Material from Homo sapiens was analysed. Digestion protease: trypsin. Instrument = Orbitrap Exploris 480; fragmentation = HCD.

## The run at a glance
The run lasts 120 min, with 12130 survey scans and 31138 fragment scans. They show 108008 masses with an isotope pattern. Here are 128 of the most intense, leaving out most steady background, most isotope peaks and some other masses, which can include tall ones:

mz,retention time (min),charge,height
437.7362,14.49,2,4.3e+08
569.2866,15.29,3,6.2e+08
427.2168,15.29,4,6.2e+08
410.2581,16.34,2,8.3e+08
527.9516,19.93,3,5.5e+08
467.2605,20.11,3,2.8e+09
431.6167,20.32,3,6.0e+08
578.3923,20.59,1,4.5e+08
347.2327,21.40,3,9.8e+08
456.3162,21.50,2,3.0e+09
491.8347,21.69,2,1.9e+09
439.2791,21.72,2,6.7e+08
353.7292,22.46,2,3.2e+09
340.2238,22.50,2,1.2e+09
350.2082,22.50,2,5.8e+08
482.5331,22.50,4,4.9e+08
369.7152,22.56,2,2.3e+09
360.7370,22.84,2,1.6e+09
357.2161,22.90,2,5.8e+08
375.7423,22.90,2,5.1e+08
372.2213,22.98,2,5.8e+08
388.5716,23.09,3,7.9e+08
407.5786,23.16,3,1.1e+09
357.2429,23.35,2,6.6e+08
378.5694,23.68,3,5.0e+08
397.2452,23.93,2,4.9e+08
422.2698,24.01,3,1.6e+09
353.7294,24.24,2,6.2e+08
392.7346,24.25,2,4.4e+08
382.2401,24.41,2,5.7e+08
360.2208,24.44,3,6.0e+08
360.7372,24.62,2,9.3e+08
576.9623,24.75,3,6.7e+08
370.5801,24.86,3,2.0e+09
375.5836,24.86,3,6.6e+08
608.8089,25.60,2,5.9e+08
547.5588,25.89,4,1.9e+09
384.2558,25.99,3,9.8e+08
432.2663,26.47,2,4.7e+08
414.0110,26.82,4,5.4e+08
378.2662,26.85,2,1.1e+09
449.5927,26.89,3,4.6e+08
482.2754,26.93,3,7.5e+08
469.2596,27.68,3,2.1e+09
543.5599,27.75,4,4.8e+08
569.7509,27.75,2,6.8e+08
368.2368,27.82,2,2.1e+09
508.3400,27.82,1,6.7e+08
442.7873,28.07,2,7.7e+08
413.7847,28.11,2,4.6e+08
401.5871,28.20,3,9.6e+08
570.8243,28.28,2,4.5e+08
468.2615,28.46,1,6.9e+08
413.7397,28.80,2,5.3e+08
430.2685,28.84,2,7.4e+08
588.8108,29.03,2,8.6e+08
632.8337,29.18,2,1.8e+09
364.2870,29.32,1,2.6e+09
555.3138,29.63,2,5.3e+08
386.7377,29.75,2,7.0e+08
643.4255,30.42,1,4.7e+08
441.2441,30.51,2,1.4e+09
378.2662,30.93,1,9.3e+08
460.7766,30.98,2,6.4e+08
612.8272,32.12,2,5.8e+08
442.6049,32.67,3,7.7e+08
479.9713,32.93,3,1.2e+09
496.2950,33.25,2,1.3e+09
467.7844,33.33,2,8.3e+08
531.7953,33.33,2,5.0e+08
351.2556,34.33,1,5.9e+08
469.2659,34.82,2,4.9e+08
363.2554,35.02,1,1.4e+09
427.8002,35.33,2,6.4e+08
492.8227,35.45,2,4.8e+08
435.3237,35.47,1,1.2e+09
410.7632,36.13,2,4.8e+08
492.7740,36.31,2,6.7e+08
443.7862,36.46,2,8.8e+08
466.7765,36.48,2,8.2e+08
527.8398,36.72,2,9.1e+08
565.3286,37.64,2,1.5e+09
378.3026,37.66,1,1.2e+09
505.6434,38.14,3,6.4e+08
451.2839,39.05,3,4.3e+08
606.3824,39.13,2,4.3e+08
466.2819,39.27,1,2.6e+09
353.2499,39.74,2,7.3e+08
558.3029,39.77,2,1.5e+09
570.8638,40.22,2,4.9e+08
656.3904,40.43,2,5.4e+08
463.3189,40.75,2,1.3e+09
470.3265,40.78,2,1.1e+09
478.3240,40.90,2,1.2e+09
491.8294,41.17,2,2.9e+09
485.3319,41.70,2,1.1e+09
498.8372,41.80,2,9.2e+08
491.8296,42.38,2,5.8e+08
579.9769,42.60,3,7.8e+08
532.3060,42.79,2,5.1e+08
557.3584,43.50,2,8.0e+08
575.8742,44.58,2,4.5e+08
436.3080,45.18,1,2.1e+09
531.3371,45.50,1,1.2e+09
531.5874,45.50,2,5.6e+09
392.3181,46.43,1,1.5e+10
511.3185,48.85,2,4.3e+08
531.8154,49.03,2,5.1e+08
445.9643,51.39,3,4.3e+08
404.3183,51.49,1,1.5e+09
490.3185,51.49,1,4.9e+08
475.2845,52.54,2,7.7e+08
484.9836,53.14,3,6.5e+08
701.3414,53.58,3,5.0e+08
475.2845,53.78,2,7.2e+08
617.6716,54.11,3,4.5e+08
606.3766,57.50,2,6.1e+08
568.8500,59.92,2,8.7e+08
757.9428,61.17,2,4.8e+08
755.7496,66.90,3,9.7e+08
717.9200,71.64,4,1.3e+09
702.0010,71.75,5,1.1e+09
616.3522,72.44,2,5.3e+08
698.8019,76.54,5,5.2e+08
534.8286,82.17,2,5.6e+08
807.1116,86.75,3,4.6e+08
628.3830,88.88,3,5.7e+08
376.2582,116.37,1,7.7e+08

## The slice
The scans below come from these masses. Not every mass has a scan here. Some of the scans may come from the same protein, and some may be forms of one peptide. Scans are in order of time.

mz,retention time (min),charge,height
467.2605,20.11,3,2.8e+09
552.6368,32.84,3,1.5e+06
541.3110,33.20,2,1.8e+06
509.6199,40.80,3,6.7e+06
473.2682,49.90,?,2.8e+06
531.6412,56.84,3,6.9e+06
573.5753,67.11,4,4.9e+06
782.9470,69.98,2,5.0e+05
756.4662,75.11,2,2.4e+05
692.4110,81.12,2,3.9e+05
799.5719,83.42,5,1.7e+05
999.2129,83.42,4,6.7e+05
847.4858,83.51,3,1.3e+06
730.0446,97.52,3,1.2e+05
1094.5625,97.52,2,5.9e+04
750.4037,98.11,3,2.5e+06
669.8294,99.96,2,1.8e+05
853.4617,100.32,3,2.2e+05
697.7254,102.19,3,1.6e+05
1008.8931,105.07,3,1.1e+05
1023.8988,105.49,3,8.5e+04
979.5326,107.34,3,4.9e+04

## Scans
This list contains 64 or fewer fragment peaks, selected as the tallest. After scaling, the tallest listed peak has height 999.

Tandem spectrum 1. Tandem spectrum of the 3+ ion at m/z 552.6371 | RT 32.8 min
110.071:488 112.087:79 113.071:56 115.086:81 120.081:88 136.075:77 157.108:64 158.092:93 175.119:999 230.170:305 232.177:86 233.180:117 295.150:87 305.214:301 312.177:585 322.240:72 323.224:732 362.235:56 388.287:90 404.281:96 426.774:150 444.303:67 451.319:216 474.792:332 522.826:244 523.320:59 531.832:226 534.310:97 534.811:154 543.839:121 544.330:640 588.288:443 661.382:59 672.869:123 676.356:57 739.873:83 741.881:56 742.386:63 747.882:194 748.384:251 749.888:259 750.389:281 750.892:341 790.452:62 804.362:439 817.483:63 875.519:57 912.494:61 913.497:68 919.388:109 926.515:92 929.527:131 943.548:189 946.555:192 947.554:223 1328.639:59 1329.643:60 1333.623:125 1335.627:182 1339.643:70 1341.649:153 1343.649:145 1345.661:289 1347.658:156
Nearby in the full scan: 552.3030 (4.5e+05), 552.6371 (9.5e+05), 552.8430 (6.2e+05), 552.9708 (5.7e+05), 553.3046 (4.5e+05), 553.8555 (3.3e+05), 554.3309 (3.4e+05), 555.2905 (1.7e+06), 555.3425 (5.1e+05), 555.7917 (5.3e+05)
Peak identities: immonium H (110.071) | immonium R-NH3 (112.087) | immonium F (120.081) | y1-H2O (157.108) | y1-NH3 (158.092) | y1 (175.119) | y2-NH3 (295.150) | cleaved tag (305.214) | y2 (312.177) | b2(2+) (426.774) | b4(2+) (534.811) | y4 (588.288) | b6(2+) (672.869) | y6 (804.362) | y7 (919.388)
Best hit: [TMTpro]-K[TMTpro]DTDFEHR
Estimated probability: 98%
Alternative assignments: -
From: ATP-dependent 6-phosphofructokinase, liver type (PFKL, P17858)

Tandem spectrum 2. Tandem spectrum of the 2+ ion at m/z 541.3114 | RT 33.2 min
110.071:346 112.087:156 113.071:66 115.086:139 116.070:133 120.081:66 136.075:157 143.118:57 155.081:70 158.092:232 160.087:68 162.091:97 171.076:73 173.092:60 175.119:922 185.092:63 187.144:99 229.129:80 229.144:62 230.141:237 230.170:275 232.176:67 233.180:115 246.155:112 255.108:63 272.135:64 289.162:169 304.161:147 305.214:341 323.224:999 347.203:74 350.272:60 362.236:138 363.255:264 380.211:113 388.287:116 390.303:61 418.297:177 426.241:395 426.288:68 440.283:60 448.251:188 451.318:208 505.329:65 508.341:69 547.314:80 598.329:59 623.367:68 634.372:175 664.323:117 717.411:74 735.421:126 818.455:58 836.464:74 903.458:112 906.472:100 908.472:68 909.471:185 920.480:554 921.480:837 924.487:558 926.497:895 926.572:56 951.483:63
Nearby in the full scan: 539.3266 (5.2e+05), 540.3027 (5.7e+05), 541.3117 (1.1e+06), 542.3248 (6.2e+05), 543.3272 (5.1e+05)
Peak identities: immonium R-NH3 (112.087) | y1-NH3 (158.092) | y1 (175.119) | y2-NH3 (229.129) | y2 (246.155) | cleaved tag (305.214) | y3 (347.203) | a1 (390.303) | b1 (418.297) | y4 (448.251) | b2 (505.329) | b3 (634.372) | y6 (664.323) | b4-H2O (717.411) | b4 (735.421) | b5-H2O (818.455) | b5 (836.464)
Best hit: [TMTpro]-ISETTAR
Estimated probability: 99%
Alternative assignments: -
From: ATP-dependent 6-phosphofructokinase, liver type (PFKL, P17858)

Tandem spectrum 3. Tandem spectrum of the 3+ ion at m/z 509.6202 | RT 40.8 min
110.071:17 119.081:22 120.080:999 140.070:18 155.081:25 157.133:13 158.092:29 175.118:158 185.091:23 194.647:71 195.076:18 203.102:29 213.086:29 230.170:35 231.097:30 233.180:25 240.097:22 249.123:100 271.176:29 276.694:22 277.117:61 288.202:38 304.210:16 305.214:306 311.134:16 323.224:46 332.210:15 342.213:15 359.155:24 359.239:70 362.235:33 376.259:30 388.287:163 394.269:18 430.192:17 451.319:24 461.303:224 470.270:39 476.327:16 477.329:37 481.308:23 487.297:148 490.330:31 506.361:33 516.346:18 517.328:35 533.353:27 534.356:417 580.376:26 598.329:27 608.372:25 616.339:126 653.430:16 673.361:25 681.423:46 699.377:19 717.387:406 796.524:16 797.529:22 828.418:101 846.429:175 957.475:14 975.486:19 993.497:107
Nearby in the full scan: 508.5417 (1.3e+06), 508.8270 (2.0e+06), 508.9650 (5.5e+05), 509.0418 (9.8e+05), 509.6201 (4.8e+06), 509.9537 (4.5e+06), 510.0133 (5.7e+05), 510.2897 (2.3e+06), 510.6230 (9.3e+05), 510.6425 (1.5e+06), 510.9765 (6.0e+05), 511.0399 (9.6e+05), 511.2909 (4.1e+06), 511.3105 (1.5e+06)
Peak identities: immonium F (120.080) | y1-NH3 (158.092) | y1 (175.118) | internal ET-CO (203.102) | internal ET-H2O (213.086) | internal ET (231.097) | internal FE-CO (249.123) | y2-NH3 (271.176) | internal FE (277.117) | y2 (288.202) | cleaved tag (305.214) | b3-H2O(2+) (332.210) | y3-NH3 (342.213) | internal TEQ (359.155) | y3 (359.239) | internal TEQA (430.192) | y4-NH3 (470.270) | y4 (487.297) | a2 (506.361) | b2-H2O (516.346) | b2-NH3 (517.328) | b2 (534.356) | internal K[TMTpro]F (580.376) | y5-H2O (598.329) | y5 (616.339) | a3 (653.430) | b3 (681.423) | y6-H2O (699.377) | y6 (717.387) | y7-H2O (828.418) | y7 (846.429) | y8-H2O (975.486) | y8 (993.497)
Best hit: TK[TMTpro]FETEQALR
Estimated probability: 99%
Alternative assignments: -
From: Keratin, type I cytoskeletal 17 (KRT17, Q04695) (or a close relative), a common contaminant

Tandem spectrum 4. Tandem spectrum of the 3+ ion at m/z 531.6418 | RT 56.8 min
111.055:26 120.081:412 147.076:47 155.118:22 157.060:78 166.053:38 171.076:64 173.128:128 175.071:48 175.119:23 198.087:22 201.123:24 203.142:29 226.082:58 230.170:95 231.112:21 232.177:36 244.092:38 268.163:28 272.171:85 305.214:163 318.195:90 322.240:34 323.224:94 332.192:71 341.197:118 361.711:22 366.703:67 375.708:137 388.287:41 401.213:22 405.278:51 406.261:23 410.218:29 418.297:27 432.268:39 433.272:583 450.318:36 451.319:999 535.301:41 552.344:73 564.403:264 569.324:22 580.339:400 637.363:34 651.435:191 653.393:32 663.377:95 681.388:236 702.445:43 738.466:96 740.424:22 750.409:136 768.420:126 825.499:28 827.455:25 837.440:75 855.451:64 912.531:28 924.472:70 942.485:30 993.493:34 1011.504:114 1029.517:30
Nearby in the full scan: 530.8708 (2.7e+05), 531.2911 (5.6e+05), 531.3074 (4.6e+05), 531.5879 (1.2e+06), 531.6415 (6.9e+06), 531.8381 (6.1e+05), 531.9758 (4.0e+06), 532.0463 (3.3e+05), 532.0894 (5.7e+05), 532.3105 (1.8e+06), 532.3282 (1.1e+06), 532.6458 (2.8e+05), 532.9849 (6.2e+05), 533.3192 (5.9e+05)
Peak identities: immonium F (120.081) | internal SS-CO (147.076) | internal SS-H2O (157.060) | internal SI-CO (173.128) | internal SS (175.071) | internal SI (201.123) | cleaved tag (305.214) | a1 (405.278) | b1 (433.272) | y1 (451.319) | a2 (552.344) | y2 (564.403) | b2 (580.339) | y3 (651.435) | a3 (653.393) | b3-H2O (663.377) | b3 (681.388) | y4 (738.466) | a4 (740.424) | b4-H2O (750.409) | b4 (768.420) | y5 (825.499) | a5 (827.455) | b5-H2O (837.440) | b5 (855.451) | y6 (912.531) | b6-H2O (924.472) | b6 (942.485) | b7-H2O (1011.504) | b7 (1029.517)
Best hit: [TMTpro]-QFTSSSSIK[TMTpro]
Estimated probability: 99%
Alternative assignments: -
From: Keratin, type I cytoskeletal 17 (KRT17, Q04695) (or a close relative), a common contaminant

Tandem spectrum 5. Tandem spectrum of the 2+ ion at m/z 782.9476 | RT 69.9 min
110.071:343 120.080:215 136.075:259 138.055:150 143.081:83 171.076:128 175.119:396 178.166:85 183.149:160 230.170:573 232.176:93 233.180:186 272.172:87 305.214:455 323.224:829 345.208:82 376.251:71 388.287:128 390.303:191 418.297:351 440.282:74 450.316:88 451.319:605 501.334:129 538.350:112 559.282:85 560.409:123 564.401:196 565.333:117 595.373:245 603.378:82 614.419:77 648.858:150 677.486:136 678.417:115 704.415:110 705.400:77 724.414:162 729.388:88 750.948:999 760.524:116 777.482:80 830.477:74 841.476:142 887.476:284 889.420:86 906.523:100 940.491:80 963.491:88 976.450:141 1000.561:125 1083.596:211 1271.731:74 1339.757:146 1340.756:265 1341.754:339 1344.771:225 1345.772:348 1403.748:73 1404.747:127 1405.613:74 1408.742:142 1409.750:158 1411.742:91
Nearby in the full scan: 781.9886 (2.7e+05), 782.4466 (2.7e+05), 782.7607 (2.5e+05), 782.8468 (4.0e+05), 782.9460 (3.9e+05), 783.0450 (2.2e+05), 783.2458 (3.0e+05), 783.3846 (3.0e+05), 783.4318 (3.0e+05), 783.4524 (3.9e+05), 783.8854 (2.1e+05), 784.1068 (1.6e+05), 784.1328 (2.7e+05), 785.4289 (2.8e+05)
Peak identities: immonium Y (136.075) | cleaved tag (305.214) | a1 (390.303) | b1 (418.297) | y1 (451.319) | b2-CH4SO (501.334) | y2 (538.350) | b2 (565.333) | y3 (595.373) | b3-CH4SO (614.419) | b3 (678.417) | y4 (724.414) | precursor-CH4SO(2+) (750.948) | b4-CH4SO (777.482) | b4 (841.476) | y5 (887.476) | b5-CH4SO (906.523) | y6 (1000.561) | y7-CH4SO (1083.596)
Best hit: [TMTpro]-LM[Oxidation]IYEGSK[TMTpro]
Estimated probability: 99%
Alternative assignments: -
From: Immunoglobulin lambda variable 2-23 (IGLV2-23, P01705)

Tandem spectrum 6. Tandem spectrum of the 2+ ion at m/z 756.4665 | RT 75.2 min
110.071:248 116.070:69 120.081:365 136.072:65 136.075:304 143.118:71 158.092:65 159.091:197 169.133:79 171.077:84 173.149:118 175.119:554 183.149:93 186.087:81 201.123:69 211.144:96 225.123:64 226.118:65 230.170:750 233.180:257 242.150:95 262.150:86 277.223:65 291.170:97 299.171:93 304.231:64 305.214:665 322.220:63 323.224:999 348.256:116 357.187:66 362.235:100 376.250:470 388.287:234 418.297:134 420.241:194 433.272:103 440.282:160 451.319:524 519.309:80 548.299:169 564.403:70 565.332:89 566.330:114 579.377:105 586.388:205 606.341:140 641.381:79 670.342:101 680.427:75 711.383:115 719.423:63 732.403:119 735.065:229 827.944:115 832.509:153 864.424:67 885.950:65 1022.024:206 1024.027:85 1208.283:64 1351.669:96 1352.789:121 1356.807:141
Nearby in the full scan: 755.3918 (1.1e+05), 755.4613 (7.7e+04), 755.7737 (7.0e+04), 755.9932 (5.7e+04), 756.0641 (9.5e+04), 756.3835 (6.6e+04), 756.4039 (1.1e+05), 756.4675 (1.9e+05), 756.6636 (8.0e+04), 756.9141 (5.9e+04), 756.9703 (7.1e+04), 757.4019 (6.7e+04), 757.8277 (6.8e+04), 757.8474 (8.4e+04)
Peak identities: cleaved tag (305.214) | b1 (420.241) | y1 (451.319) | b2 (519.309) | y2 (579.377) | b3 (606.341) | y3 (680.427) | b4 (719.423) | b5 (832.509)
Best hit: [TMTpro]-DVSLLTQK[TMTpro]
Estimated probability: 90%
Alternative assignments: -
From: Carboxymethylenebutenolidase homolog (CMBL, Q96DG6)

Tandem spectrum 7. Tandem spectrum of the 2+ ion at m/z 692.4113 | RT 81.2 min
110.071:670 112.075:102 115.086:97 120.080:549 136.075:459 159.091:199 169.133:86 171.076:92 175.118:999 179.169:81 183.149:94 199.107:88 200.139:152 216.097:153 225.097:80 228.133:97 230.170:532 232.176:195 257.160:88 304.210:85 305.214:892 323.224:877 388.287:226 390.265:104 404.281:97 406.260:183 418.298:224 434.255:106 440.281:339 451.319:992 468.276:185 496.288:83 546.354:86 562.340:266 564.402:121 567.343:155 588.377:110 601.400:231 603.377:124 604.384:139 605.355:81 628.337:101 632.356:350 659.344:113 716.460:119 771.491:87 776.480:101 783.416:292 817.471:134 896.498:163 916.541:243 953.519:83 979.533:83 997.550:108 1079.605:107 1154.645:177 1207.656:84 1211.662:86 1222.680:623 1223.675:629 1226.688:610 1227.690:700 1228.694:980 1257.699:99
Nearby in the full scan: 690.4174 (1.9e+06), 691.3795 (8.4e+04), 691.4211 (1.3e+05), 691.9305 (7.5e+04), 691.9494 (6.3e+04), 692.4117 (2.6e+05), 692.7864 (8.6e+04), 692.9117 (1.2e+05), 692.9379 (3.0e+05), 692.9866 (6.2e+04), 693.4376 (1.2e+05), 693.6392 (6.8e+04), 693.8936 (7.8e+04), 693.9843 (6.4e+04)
Peak identities: immonium Y (136.075) | y1 (175.118) | y2-NH3 (257.160) | cleaved tag (305.214) | a1 (440.281) | b1 (468.276) | b2 (567.343) | y5 (601.400) | b4 (783.416) | y7 (817.471) | b5 (896.498) | y8 (916.541) | b6-H2O (979.533) | b6 (997.550)
Best hit: [TMTpro]-YVSELTLVR
Estimated probability: 99%
Alternative assignments: -
From: Platelet-derived growth factor receptor beta (PDGFRB, P09619)

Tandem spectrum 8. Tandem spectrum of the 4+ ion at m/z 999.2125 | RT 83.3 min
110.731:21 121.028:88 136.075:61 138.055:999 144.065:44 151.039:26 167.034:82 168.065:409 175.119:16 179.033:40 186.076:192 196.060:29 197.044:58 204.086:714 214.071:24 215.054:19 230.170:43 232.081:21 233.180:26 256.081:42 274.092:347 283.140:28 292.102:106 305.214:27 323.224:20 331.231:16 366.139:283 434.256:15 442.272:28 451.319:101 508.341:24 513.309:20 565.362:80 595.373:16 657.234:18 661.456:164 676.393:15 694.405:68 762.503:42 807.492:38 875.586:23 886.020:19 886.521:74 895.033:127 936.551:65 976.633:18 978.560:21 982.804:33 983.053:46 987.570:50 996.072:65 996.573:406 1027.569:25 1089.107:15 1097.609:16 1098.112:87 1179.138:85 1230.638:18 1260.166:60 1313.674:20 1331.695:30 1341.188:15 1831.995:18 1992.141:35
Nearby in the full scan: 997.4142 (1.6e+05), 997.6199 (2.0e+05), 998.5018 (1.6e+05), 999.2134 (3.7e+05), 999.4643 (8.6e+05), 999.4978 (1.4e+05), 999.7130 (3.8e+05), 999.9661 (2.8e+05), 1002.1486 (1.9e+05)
Peak identities: HexNAc fragment (138.055) | HexNAc fragment (144.065) | HexNAc-2H2O (168.065) | HexNAc-H2O (186.076) | HexNAc (204.086) | NeuAc-H2O (274.092) | NeuAc (292.102) | cleaved tag (305.214) | y3(2+) (331.231) | HexHexNAc (366.139) | b1 (442.272) | y1 (451.319) | b2 (513.309) | HexHexNAcNeuAc (657.234) | y3 (661.456) | y4 (762.503) | y5 (875.586) | Y0(2+) (895.033) | y6 (976.633) | Y1(2+) (996.573) | b6 (1027.569) | Y2(2+) (1098.112) | Y3(2+) (1179.138) | Y4(2+) (1260.166) | Y5(2+) (1341.188) | Y1 (1992.141)
Best hit: [TMTpro]-HAN[Glycan:HexNAc4Hex5NeuAc2]WTLTPLK[TMTpro]
Estimated probability: 90%
Alternative assignments: -
From: Serum paraoxonase/arylesterase 1 (PON1, P27169)

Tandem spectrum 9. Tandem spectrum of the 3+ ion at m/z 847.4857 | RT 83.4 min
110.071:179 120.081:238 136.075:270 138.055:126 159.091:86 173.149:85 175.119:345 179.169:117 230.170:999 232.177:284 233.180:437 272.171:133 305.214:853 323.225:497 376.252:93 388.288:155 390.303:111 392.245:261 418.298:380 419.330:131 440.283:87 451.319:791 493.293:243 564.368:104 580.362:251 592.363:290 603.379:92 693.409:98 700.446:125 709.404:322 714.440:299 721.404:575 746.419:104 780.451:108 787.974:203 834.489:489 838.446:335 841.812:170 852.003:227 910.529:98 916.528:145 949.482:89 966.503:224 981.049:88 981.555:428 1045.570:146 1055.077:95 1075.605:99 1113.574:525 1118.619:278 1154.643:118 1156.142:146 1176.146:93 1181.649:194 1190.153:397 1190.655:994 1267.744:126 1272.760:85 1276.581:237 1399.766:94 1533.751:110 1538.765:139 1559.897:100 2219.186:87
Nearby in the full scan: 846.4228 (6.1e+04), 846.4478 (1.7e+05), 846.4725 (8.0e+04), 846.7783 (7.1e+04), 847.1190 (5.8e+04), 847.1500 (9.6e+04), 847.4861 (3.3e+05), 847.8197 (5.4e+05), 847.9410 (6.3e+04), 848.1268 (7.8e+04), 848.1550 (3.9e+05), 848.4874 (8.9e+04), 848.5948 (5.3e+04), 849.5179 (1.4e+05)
Peak identities: -
Best hit: none found

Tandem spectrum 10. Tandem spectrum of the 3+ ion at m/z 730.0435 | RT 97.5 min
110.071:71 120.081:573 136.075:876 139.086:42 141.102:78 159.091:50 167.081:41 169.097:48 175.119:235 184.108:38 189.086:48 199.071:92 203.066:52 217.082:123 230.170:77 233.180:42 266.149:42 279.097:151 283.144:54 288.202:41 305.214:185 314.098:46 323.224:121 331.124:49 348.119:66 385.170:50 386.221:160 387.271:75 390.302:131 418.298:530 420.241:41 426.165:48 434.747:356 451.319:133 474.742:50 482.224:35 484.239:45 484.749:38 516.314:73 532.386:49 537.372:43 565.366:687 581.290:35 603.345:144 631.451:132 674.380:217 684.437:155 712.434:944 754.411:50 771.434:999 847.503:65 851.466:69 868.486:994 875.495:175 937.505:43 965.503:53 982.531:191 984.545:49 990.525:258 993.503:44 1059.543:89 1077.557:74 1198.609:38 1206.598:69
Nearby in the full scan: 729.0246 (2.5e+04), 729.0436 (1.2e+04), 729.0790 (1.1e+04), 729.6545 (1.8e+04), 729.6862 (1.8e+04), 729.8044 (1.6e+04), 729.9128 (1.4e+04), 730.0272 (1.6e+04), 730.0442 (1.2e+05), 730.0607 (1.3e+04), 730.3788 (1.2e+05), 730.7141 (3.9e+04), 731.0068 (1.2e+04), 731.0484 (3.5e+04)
Peak identities: immonium F (120.081) | immonium Y (136.075) | internal PA-CO (141.102) | internal PA (169.097) | y1 (175.119) | internal SE-CO (189.086) | internal SE-H2O (199.071) | internal DS (203.066) | internal SE (217.082) | internal PPA (266.149) | internal YD (279.097) | y2 (288.202) | cleaved tag (305.214) | internal SEN (331.124) | internal PASE (385.170) | y7(2+) (386.221) | y3 (387.271) | a1 (390.302) | b1 (418.298) | internal FYD (426.165) | y8(2+) (434.747) | internal PPASE (482.224) | internal PASEV (484.239) | y4 (516.314) | a2 (537.372) | b2 (565.366) | internal PPASEV (581.290) | y5 (603.345) | y6 (674.380) | a3 (684.437) | b3 (712.434) | y7-NH3 (754.411) | y7 (771.434) | a4 (847.503) | y8-NH3 (851.466) | y8 (868.486) | b4 (875.495) | y9-NH3 (965.503) | y9 (982.531) | b5 (990.525) | b6-H2O (1059.543) | b6 (1077.557) | y11 (1198.609) | b7 (1206.598)
Best hit: [TMTpro]-IFFYDSENPPASEVLR
Estimated probability: 99%
Alternative assignments: -
From: Serum paraoxonase/arylesterase 1 (PON1, P27169)

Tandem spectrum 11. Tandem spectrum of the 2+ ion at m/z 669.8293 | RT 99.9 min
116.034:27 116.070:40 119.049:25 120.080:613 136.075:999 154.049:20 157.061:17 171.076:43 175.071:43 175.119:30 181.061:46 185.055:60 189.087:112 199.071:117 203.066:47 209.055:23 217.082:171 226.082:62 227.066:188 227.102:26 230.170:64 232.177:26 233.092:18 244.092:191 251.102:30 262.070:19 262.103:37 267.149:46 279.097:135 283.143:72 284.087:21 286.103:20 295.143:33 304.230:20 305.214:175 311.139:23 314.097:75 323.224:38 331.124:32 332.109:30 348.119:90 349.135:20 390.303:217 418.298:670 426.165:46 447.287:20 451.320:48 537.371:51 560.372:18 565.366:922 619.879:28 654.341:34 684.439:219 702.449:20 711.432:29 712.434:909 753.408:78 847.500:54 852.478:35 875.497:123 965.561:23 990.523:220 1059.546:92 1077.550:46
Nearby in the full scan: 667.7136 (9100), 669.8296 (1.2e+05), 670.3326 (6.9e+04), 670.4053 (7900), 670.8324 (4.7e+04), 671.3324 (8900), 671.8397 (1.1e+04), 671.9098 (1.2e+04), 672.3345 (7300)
Against scan 10, the neutral mass is about 849.46 Da lighter. Shared peaks include that scan's b1, b2, b3, b4, b5 and b6. Moved by the same mass: that scan's y11 to 349.135 (y3 here).
Peak identities: y1-NH3 (116.034) | immonium F (120.080) | immonium Y (136.075) | internal DS-CO (175.071) | internal DS-H2O (185.055) | internal SE-CO (189.087) | internal SE-H2O (199.071) | internal DS (203.066) | internal SE (217.082) | y2-H2O (244.092) | internal YD-CO (251.102) | y2 (262.103) | internal FF-CO (267.149) | internal YD (279.097) | internal FY-CO (283.143) | internal FF (295.143) | cleaved tag (305.214) | internal FY (311.139) | y3-H2O (331.124) | y3-NH3 (332.109) | y3 (349.135) | a1 (390.303) | b1 (418.298) | internal FYD (426.165) | a2 (537.371) | b2 (565.366) | a3 (684.439) | b3 (712.434) | a4 (847.500) | b4 (875.497) | b5 (990.523) | b6-H2O (1059.546) | b6 (1077.550)
Best hit: [TMTpro]-IFFYDSEN
Estimated probability: 98%
Alternative assignments: -
From: Serum paraoxonase/arylesterase 1 (PON1, P27169)

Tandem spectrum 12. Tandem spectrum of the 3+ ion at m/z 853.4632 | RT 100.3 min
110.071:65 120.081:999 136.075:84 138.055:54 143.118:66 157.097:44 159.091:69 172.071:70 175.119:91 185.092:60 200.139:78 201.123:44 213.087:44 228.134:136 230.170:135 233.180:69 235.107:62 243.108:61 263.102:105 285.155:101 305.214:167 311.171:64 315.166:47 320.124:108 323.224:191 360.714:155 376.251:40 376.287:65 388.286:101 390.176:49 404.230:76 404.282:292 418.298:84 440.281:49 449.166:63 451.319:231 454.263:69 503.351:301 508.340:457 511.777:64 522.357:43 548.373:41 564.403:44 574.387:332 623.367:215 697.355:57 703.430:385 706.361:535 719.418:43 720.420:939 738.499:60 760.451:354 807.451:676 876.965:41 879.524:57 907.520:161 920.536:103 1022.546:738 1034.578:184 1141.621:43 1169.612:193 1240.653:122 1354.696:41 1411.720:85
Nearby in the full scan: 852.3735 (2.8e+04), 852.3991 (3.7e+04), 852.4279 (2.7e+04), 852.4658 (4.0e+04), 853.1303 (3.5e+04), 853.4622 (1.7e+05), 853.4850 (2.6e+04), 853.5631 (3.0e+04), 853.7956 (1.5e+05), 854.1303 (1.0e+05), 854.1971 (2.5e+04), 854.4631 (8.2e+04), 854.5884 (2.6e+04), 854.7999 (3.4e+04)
Peak identities: immonium F (120.081) | internal SP-CO (157.097) | internal NG (172.071) | internal SP (185.092) | internal IN-CO (200.139) | internal IS (201.123) | internal PD (213.087) | internal IN (228.134) | internal FD-CO (235.107) | internal ANG (243.108) | internal FD (263.102) | internal NGI (285.155) | cleaved tag (305.214) | internal NIS (315.166) | internal GFD (320.124) | y4(2+) (360.714) | a1 (376.287) | internal FANG (390.176) | y5(2+) (404.230) | b1 (404.282) | internal EGFD (449.166) | y1 (451.319) | b2 (503.351) | y2 (508.340) | b3 (574.387) | y3 (623.367) | b4 (703.430) | y4 (720.420) | b5 (760.451) | y5 (807.451) | a6 (879.524) | b6 (907.520) | y6 (920.536) | b7 (1022.546) | y7 (1034.578) | a8 (1141.621) | b8 (1169.612) | b9 (1240.653) | b10 (1354.696) | b11 (1411.720)
Best hit: [TMTpro]-VVAEGFDFANGINISPDGK[TMTpro]
Estimated probability: 99%
Alternative assignments: -
From: Serum paraoxonase/arylesterase 1 (PON1, P27169)

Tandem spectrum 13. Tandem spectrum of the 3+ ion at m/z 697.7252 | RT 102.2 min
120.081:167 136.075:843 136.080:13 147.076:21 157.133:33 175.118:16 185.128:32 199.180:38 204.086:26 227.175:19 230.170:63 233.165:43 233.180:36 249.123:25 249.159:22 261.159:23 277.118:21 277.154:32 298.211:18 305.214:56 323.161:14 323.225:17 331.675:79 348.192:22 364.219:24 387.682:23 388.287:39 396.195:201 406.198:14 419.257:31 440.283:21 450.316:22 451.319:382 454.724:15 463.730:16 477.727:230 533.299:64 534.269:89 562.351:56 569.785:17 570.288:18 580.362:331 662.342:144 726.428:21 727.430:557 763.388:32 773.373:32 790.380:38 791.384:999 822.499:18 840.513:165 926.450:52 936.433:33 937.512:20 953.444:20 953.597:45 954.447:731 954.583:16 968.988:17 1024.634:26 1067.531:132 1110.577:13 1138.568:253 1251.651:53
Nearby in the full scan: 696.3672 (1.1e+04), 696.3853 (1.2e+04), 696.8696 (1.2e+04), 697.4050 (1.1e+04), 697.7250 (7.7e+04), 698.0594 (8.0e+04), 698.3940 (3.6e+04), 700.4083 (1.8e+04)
Peak identities: immonium F (120.081) | immonium Y (136.075) | internal LA-CO (157.133) | internal LA (185.128) | internal LI-CO (199.180) | internal LI (227.175) | internal IF-CO (233.165) | internal FE-CO (249.123) | internal YL-CO (249.159) | internal IF (261.159) | internal FE (277.118) | internal YL (277.154) | internal LAL (298.211) | cleaved tag (305.214) | internal YLA (348.192) | y3(2+) (364.219) | internal EYL (406.198) | b1 (419.257) | y1 (451.319) | b2 (533.299) | y2-H2O (562.351) | y2 (580.362) | b3 (662.342) | y3 (727.430) | a4 (763.388) | b4-H2O (773.373) | b4 (791.384) | y4-H2O (822.499) | y4 (840.513) | a5 (926.450) | b5-H2O (936.433) | y5 (953.597) | b5 (954.447) | y6 (1024.634) | b6 (1067.531) | a7 (1110.577) | b7 (1138.568) | b8 (1251.651)
Best hit: [TMTpro]-NNEEYLALIFEK[TMTpro]
Estimated probability: 99%
Alternative assignments: -
From: Sulfhydryl oxidase 1 (QSOX1, O00391)

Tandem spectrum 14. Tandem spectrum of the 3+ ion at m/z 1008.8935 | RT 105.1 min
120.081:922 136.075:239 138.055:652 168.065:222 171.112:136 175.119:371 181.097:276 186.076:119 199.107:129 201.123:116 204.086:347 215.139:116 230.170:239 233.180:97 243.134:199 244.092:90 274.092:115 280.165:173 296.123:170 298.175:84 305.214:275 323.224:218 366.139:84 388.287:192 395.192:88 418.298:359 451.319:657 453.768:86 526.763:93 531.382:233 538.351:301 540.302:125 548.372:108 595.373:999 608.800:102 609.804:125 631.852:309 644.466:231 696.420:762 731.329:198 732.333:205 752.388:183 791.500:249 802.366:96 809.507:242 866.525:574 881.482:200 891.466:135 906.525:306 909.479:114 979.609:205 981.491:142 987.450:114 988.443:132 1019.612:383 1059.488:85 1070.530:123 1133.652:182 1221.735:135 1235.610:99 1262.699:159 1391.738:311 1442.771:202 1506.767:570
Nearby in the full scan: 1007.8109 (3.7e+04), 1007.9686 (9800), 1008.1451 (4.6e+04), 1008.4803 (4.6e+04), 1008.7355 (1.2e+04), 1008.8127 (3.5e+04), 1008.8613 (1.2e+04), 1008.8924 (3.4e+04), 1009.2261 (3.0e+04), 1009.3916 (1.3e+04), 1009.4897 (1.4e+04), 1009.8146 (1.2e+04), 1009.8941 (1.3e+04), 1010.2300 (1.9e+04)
Peak identities: internal LG (171.112) | internal PT-H2O (181.097) | internal PT (199.107) | internal TV (201.123) | internal IT (215.139) | internal LE (243.134) | internal NE (244.092) | internal PTV-H2O (280.165) | internal PTV (298.175) | cleaved tag (305.214) | b1 (418.298) | y1 (451.319) | b2 (531.382) | y2 (538.351) | internal PTVLE (540.302) | y3 (595.373) | b3 (644.466) | y4 (696.420) | b4 (791.500) | y5 (809.507) | y6 (866.525) | b5 (906.525) | y7 (979.609) | b6 (1019.612) | b7 (1133.652) | y9 (1221.735) | b8 (1262.699) | b9 (1391.738) | b10-CH4SO (1442.771) | b10 (1506.767)
Best hit: [TMTpro]-ILLM[Oxidation]DLNEEDPTVLELGITGSK[TMTpro]
Estimated probability: 99%
Alternative assignments: -
From: Serum paraoxonase/arylesterase 1 (PON1, P27169)

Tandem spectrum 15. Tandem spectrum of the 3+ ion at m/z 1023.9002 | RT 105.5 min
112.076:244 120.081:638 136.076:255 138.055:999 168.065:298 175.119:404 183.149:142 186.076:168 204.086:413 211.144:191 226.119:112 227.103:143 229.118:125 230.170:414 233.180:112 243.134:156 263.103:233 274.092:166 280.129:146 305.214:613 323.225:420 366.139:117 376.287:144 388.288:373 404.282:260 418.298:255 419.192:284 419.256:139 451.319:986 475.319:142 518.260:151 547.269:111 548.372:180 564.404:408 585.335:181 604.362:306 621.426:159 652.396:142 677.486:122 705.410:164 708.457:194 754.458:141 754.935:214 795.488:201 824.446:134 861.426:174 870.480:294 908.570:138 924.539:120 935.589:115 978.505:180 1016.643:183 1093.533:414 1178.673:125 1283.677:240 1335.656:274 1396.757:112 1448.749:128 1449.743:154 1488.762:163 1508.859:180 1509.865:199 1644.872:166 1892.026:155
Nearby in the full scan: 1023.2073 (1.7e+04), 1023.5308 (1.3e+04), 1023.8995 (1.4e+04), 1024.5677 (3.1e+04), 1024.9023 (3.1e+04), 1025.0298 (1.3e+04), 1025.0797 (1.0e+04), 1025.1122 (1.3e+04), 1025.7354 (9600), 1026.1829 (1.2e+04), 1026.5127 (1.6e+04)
Peak identities: immonium F (120.081) | cleaved tag (305.214) | y1 (451.319) | b2 (475.319) | y2 (564.404) | b3 (604.362) | y3 (621.426) | b4 (705.410) | y4 (708.457) | y12(2+) (754.935) | y5 (795.488) | y6 (908.570) | b7 (978.505) | b8 (1093.533) | b10 (1335.656) | b11 (1448.749) | b11 M+1 (1449.743) | y12 (1508.859) | y12 M+1 (1509.865)
Best hit: [TMTpro]-GIETGSEDLEILPN[Deamidated]GLAFISSGLK[TMTpro]
Estimated probability: 90%
Alternative assignments: -
From: Serum paraoxonase/arylesterase 1 (PON1, P27169)

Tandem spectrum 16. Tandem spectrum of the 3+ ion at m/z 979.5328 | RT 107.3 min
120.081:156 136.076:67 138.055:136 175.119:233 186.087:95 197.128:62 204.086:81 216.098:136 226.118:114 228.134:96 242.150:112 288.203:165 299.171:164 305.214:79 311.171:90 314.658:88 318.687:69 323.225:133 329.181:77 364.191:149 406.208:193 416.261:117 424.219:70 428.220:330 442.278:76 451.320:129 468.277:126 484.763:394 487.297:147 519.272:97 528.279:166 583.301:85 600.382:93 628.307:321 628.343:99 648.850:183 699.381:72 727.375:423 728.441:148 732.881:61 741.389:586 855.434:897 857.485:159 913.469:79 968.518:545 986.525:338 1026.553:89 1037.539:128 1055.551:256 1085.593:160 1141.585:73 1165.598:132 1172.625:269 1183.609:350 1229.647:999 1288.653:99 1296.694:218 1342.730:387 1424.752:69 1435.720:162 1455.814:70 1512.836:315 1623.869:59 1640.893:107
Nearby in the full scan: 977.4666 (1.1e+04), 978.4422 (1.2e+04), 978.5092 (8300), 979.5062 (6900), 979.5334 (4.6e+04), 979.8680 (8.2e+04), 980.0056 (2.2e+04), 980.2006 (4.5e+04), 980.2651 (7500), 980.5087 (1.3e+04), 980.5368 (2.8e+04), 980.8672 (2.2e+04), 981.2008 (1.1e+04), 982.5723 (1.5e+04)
Peak identities: immonium Y (136.076) | y1 (175.119) | internal QG (186.087) | internal SQ (216.098) | internal VQ (228.134) | internal QL (242.150) | y2 (288.203) | internal IQG (299.171) | cleaved tag (305.214) | internal QLS-H2O (311.171) | internal QLS (329.181) | y3 (416.261) | b1 (468.277) | y8-H2O(2+) (484.763) | y4 (487.297) | y5 (600.382) | b2 (628.307) | a3 (699.381) | b3 (727.375) | y6 (728.441) | b4 (855.434) | y7 (857.485) | b5 (968.518) | y8 (986.525) | b6-H2O (1037.539) | b6 (1055.551) | y9 (1085.593) | b7-H2O (1165.598) | y10 (1172.625) | b7 (1183.609) | y11 (1229.647) | b8 (1296.694) | y12 (1342.730) | b9 (1424.752) | y13 (1455.814) | y14 (1512.836) | y15-NH3 (1623.869) | y15 (1640.893)
Best hit: [TMTpro]-YC[Carbamidomethyl]VQLSQIQGLIGSVEEQLAQLR
Estimated probability: 99%
Alternative assignments: -
From: Keratin, type I cytoskeletal 17 (KRT17, Q04695) (or a close relative), a common contaminant

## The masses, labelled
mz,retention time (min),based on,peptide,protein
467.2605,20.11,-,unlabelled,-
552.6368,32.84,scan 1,[TMTpro]-K[TMTpro]DTDFEHR,PFKL
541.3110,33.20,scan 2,[TMTpro]-ISETTAR,PFKL
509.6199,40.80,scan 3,TK[TMTpro]FETEQALR,"KRT17 (or a close relative), a contaminant"
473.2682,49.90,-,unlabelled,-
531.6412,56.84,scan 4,[TMTpro]-QFTSSSSIK[TMTpro],"KRT17 (or a close relative), a contaminant"
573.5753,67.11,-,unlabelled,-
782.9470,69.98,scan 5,[TMTpro]-LM[Oxidation]IYEGSK[TMTpro],IGLV2-23
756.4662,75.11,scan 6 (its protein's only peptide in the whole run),[TMTpro]-DVSLLTQK[TMTpro],CMBL (rests on one peptide)
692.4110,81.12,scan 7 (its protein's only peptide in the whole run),[TMTpro]-YVSELTLVR,PDGFRB (rests on one peptide)
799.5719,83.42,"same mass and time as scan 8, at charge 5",[TMTpro]-HAN[Glycan:HexNAc4Hex5NeuAc2]WTLTPLK[TMTpro],PON1
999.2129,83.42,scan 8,[TMTpro]-HAN[Glycan:HexNAc4Hex5NeuAc2]WTLTPLK[TMTpro],PON1
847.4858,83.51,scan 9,unlabelled,-
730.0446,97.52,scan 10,[TMTpro]-IFFYDSENPPASEVLR,PON1
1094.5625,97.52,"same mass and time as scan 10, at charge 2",[TMTpro]-IFFYDSENPPASEVLR,PON1
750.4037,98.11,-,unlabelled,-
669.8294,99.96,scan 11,[TMTpro]-IFFYDSEN,PON1
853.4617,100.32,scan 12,[TMTpro]-VVAEGFDFANGINISPDGK[TMTpro],PON1
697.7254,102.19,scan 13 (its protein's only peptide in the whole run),[TMTpro]-NNEEYLALIFEK[TMTpro],QSOX1 (rests on one peptide)
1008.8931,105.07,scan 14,[TMTpro]-ILLM[Oxidation]DLNEEDPTVLELGITGSK[TMTpro],PON1
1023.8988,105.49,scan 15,[TMTpro]-GIETGSEDLEILPN[Deamidated]GLAFISSGLK[TMTpro],PON1
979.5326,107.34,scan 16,[TMTpro]-YC[Carbamidomethyl]VQLSQIQGLIGSVEEQLAQLR,"KRT17 (or a close relative), a contaminant"

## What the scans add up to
- Scans 1 and 2: 2 peptides of ATP-dependent 6-phosphofructokinase, liver type (PFKL, P17858). These scans cover residues 145-151 and 727-734 of its 780 residues.
- Scans 3, 4 and 16: 3 peptides of Keratin, type I cytoskeletal 17 (KRT17, Q04695), a common contaminant. These scans cover residues 7-15, 171-180 and 335-357 of its 432 residues. 1 of the peptides could also come from a close relative.
- Scans 8, 10, 11, 12, 14 and 15: 6 peptides of Serum paraoxonase/arylesterase 1 (PON1, P27169). These scans cover residues 47-70, 85-106, 215-233, 251-260 and 291-306 of its 355 residues.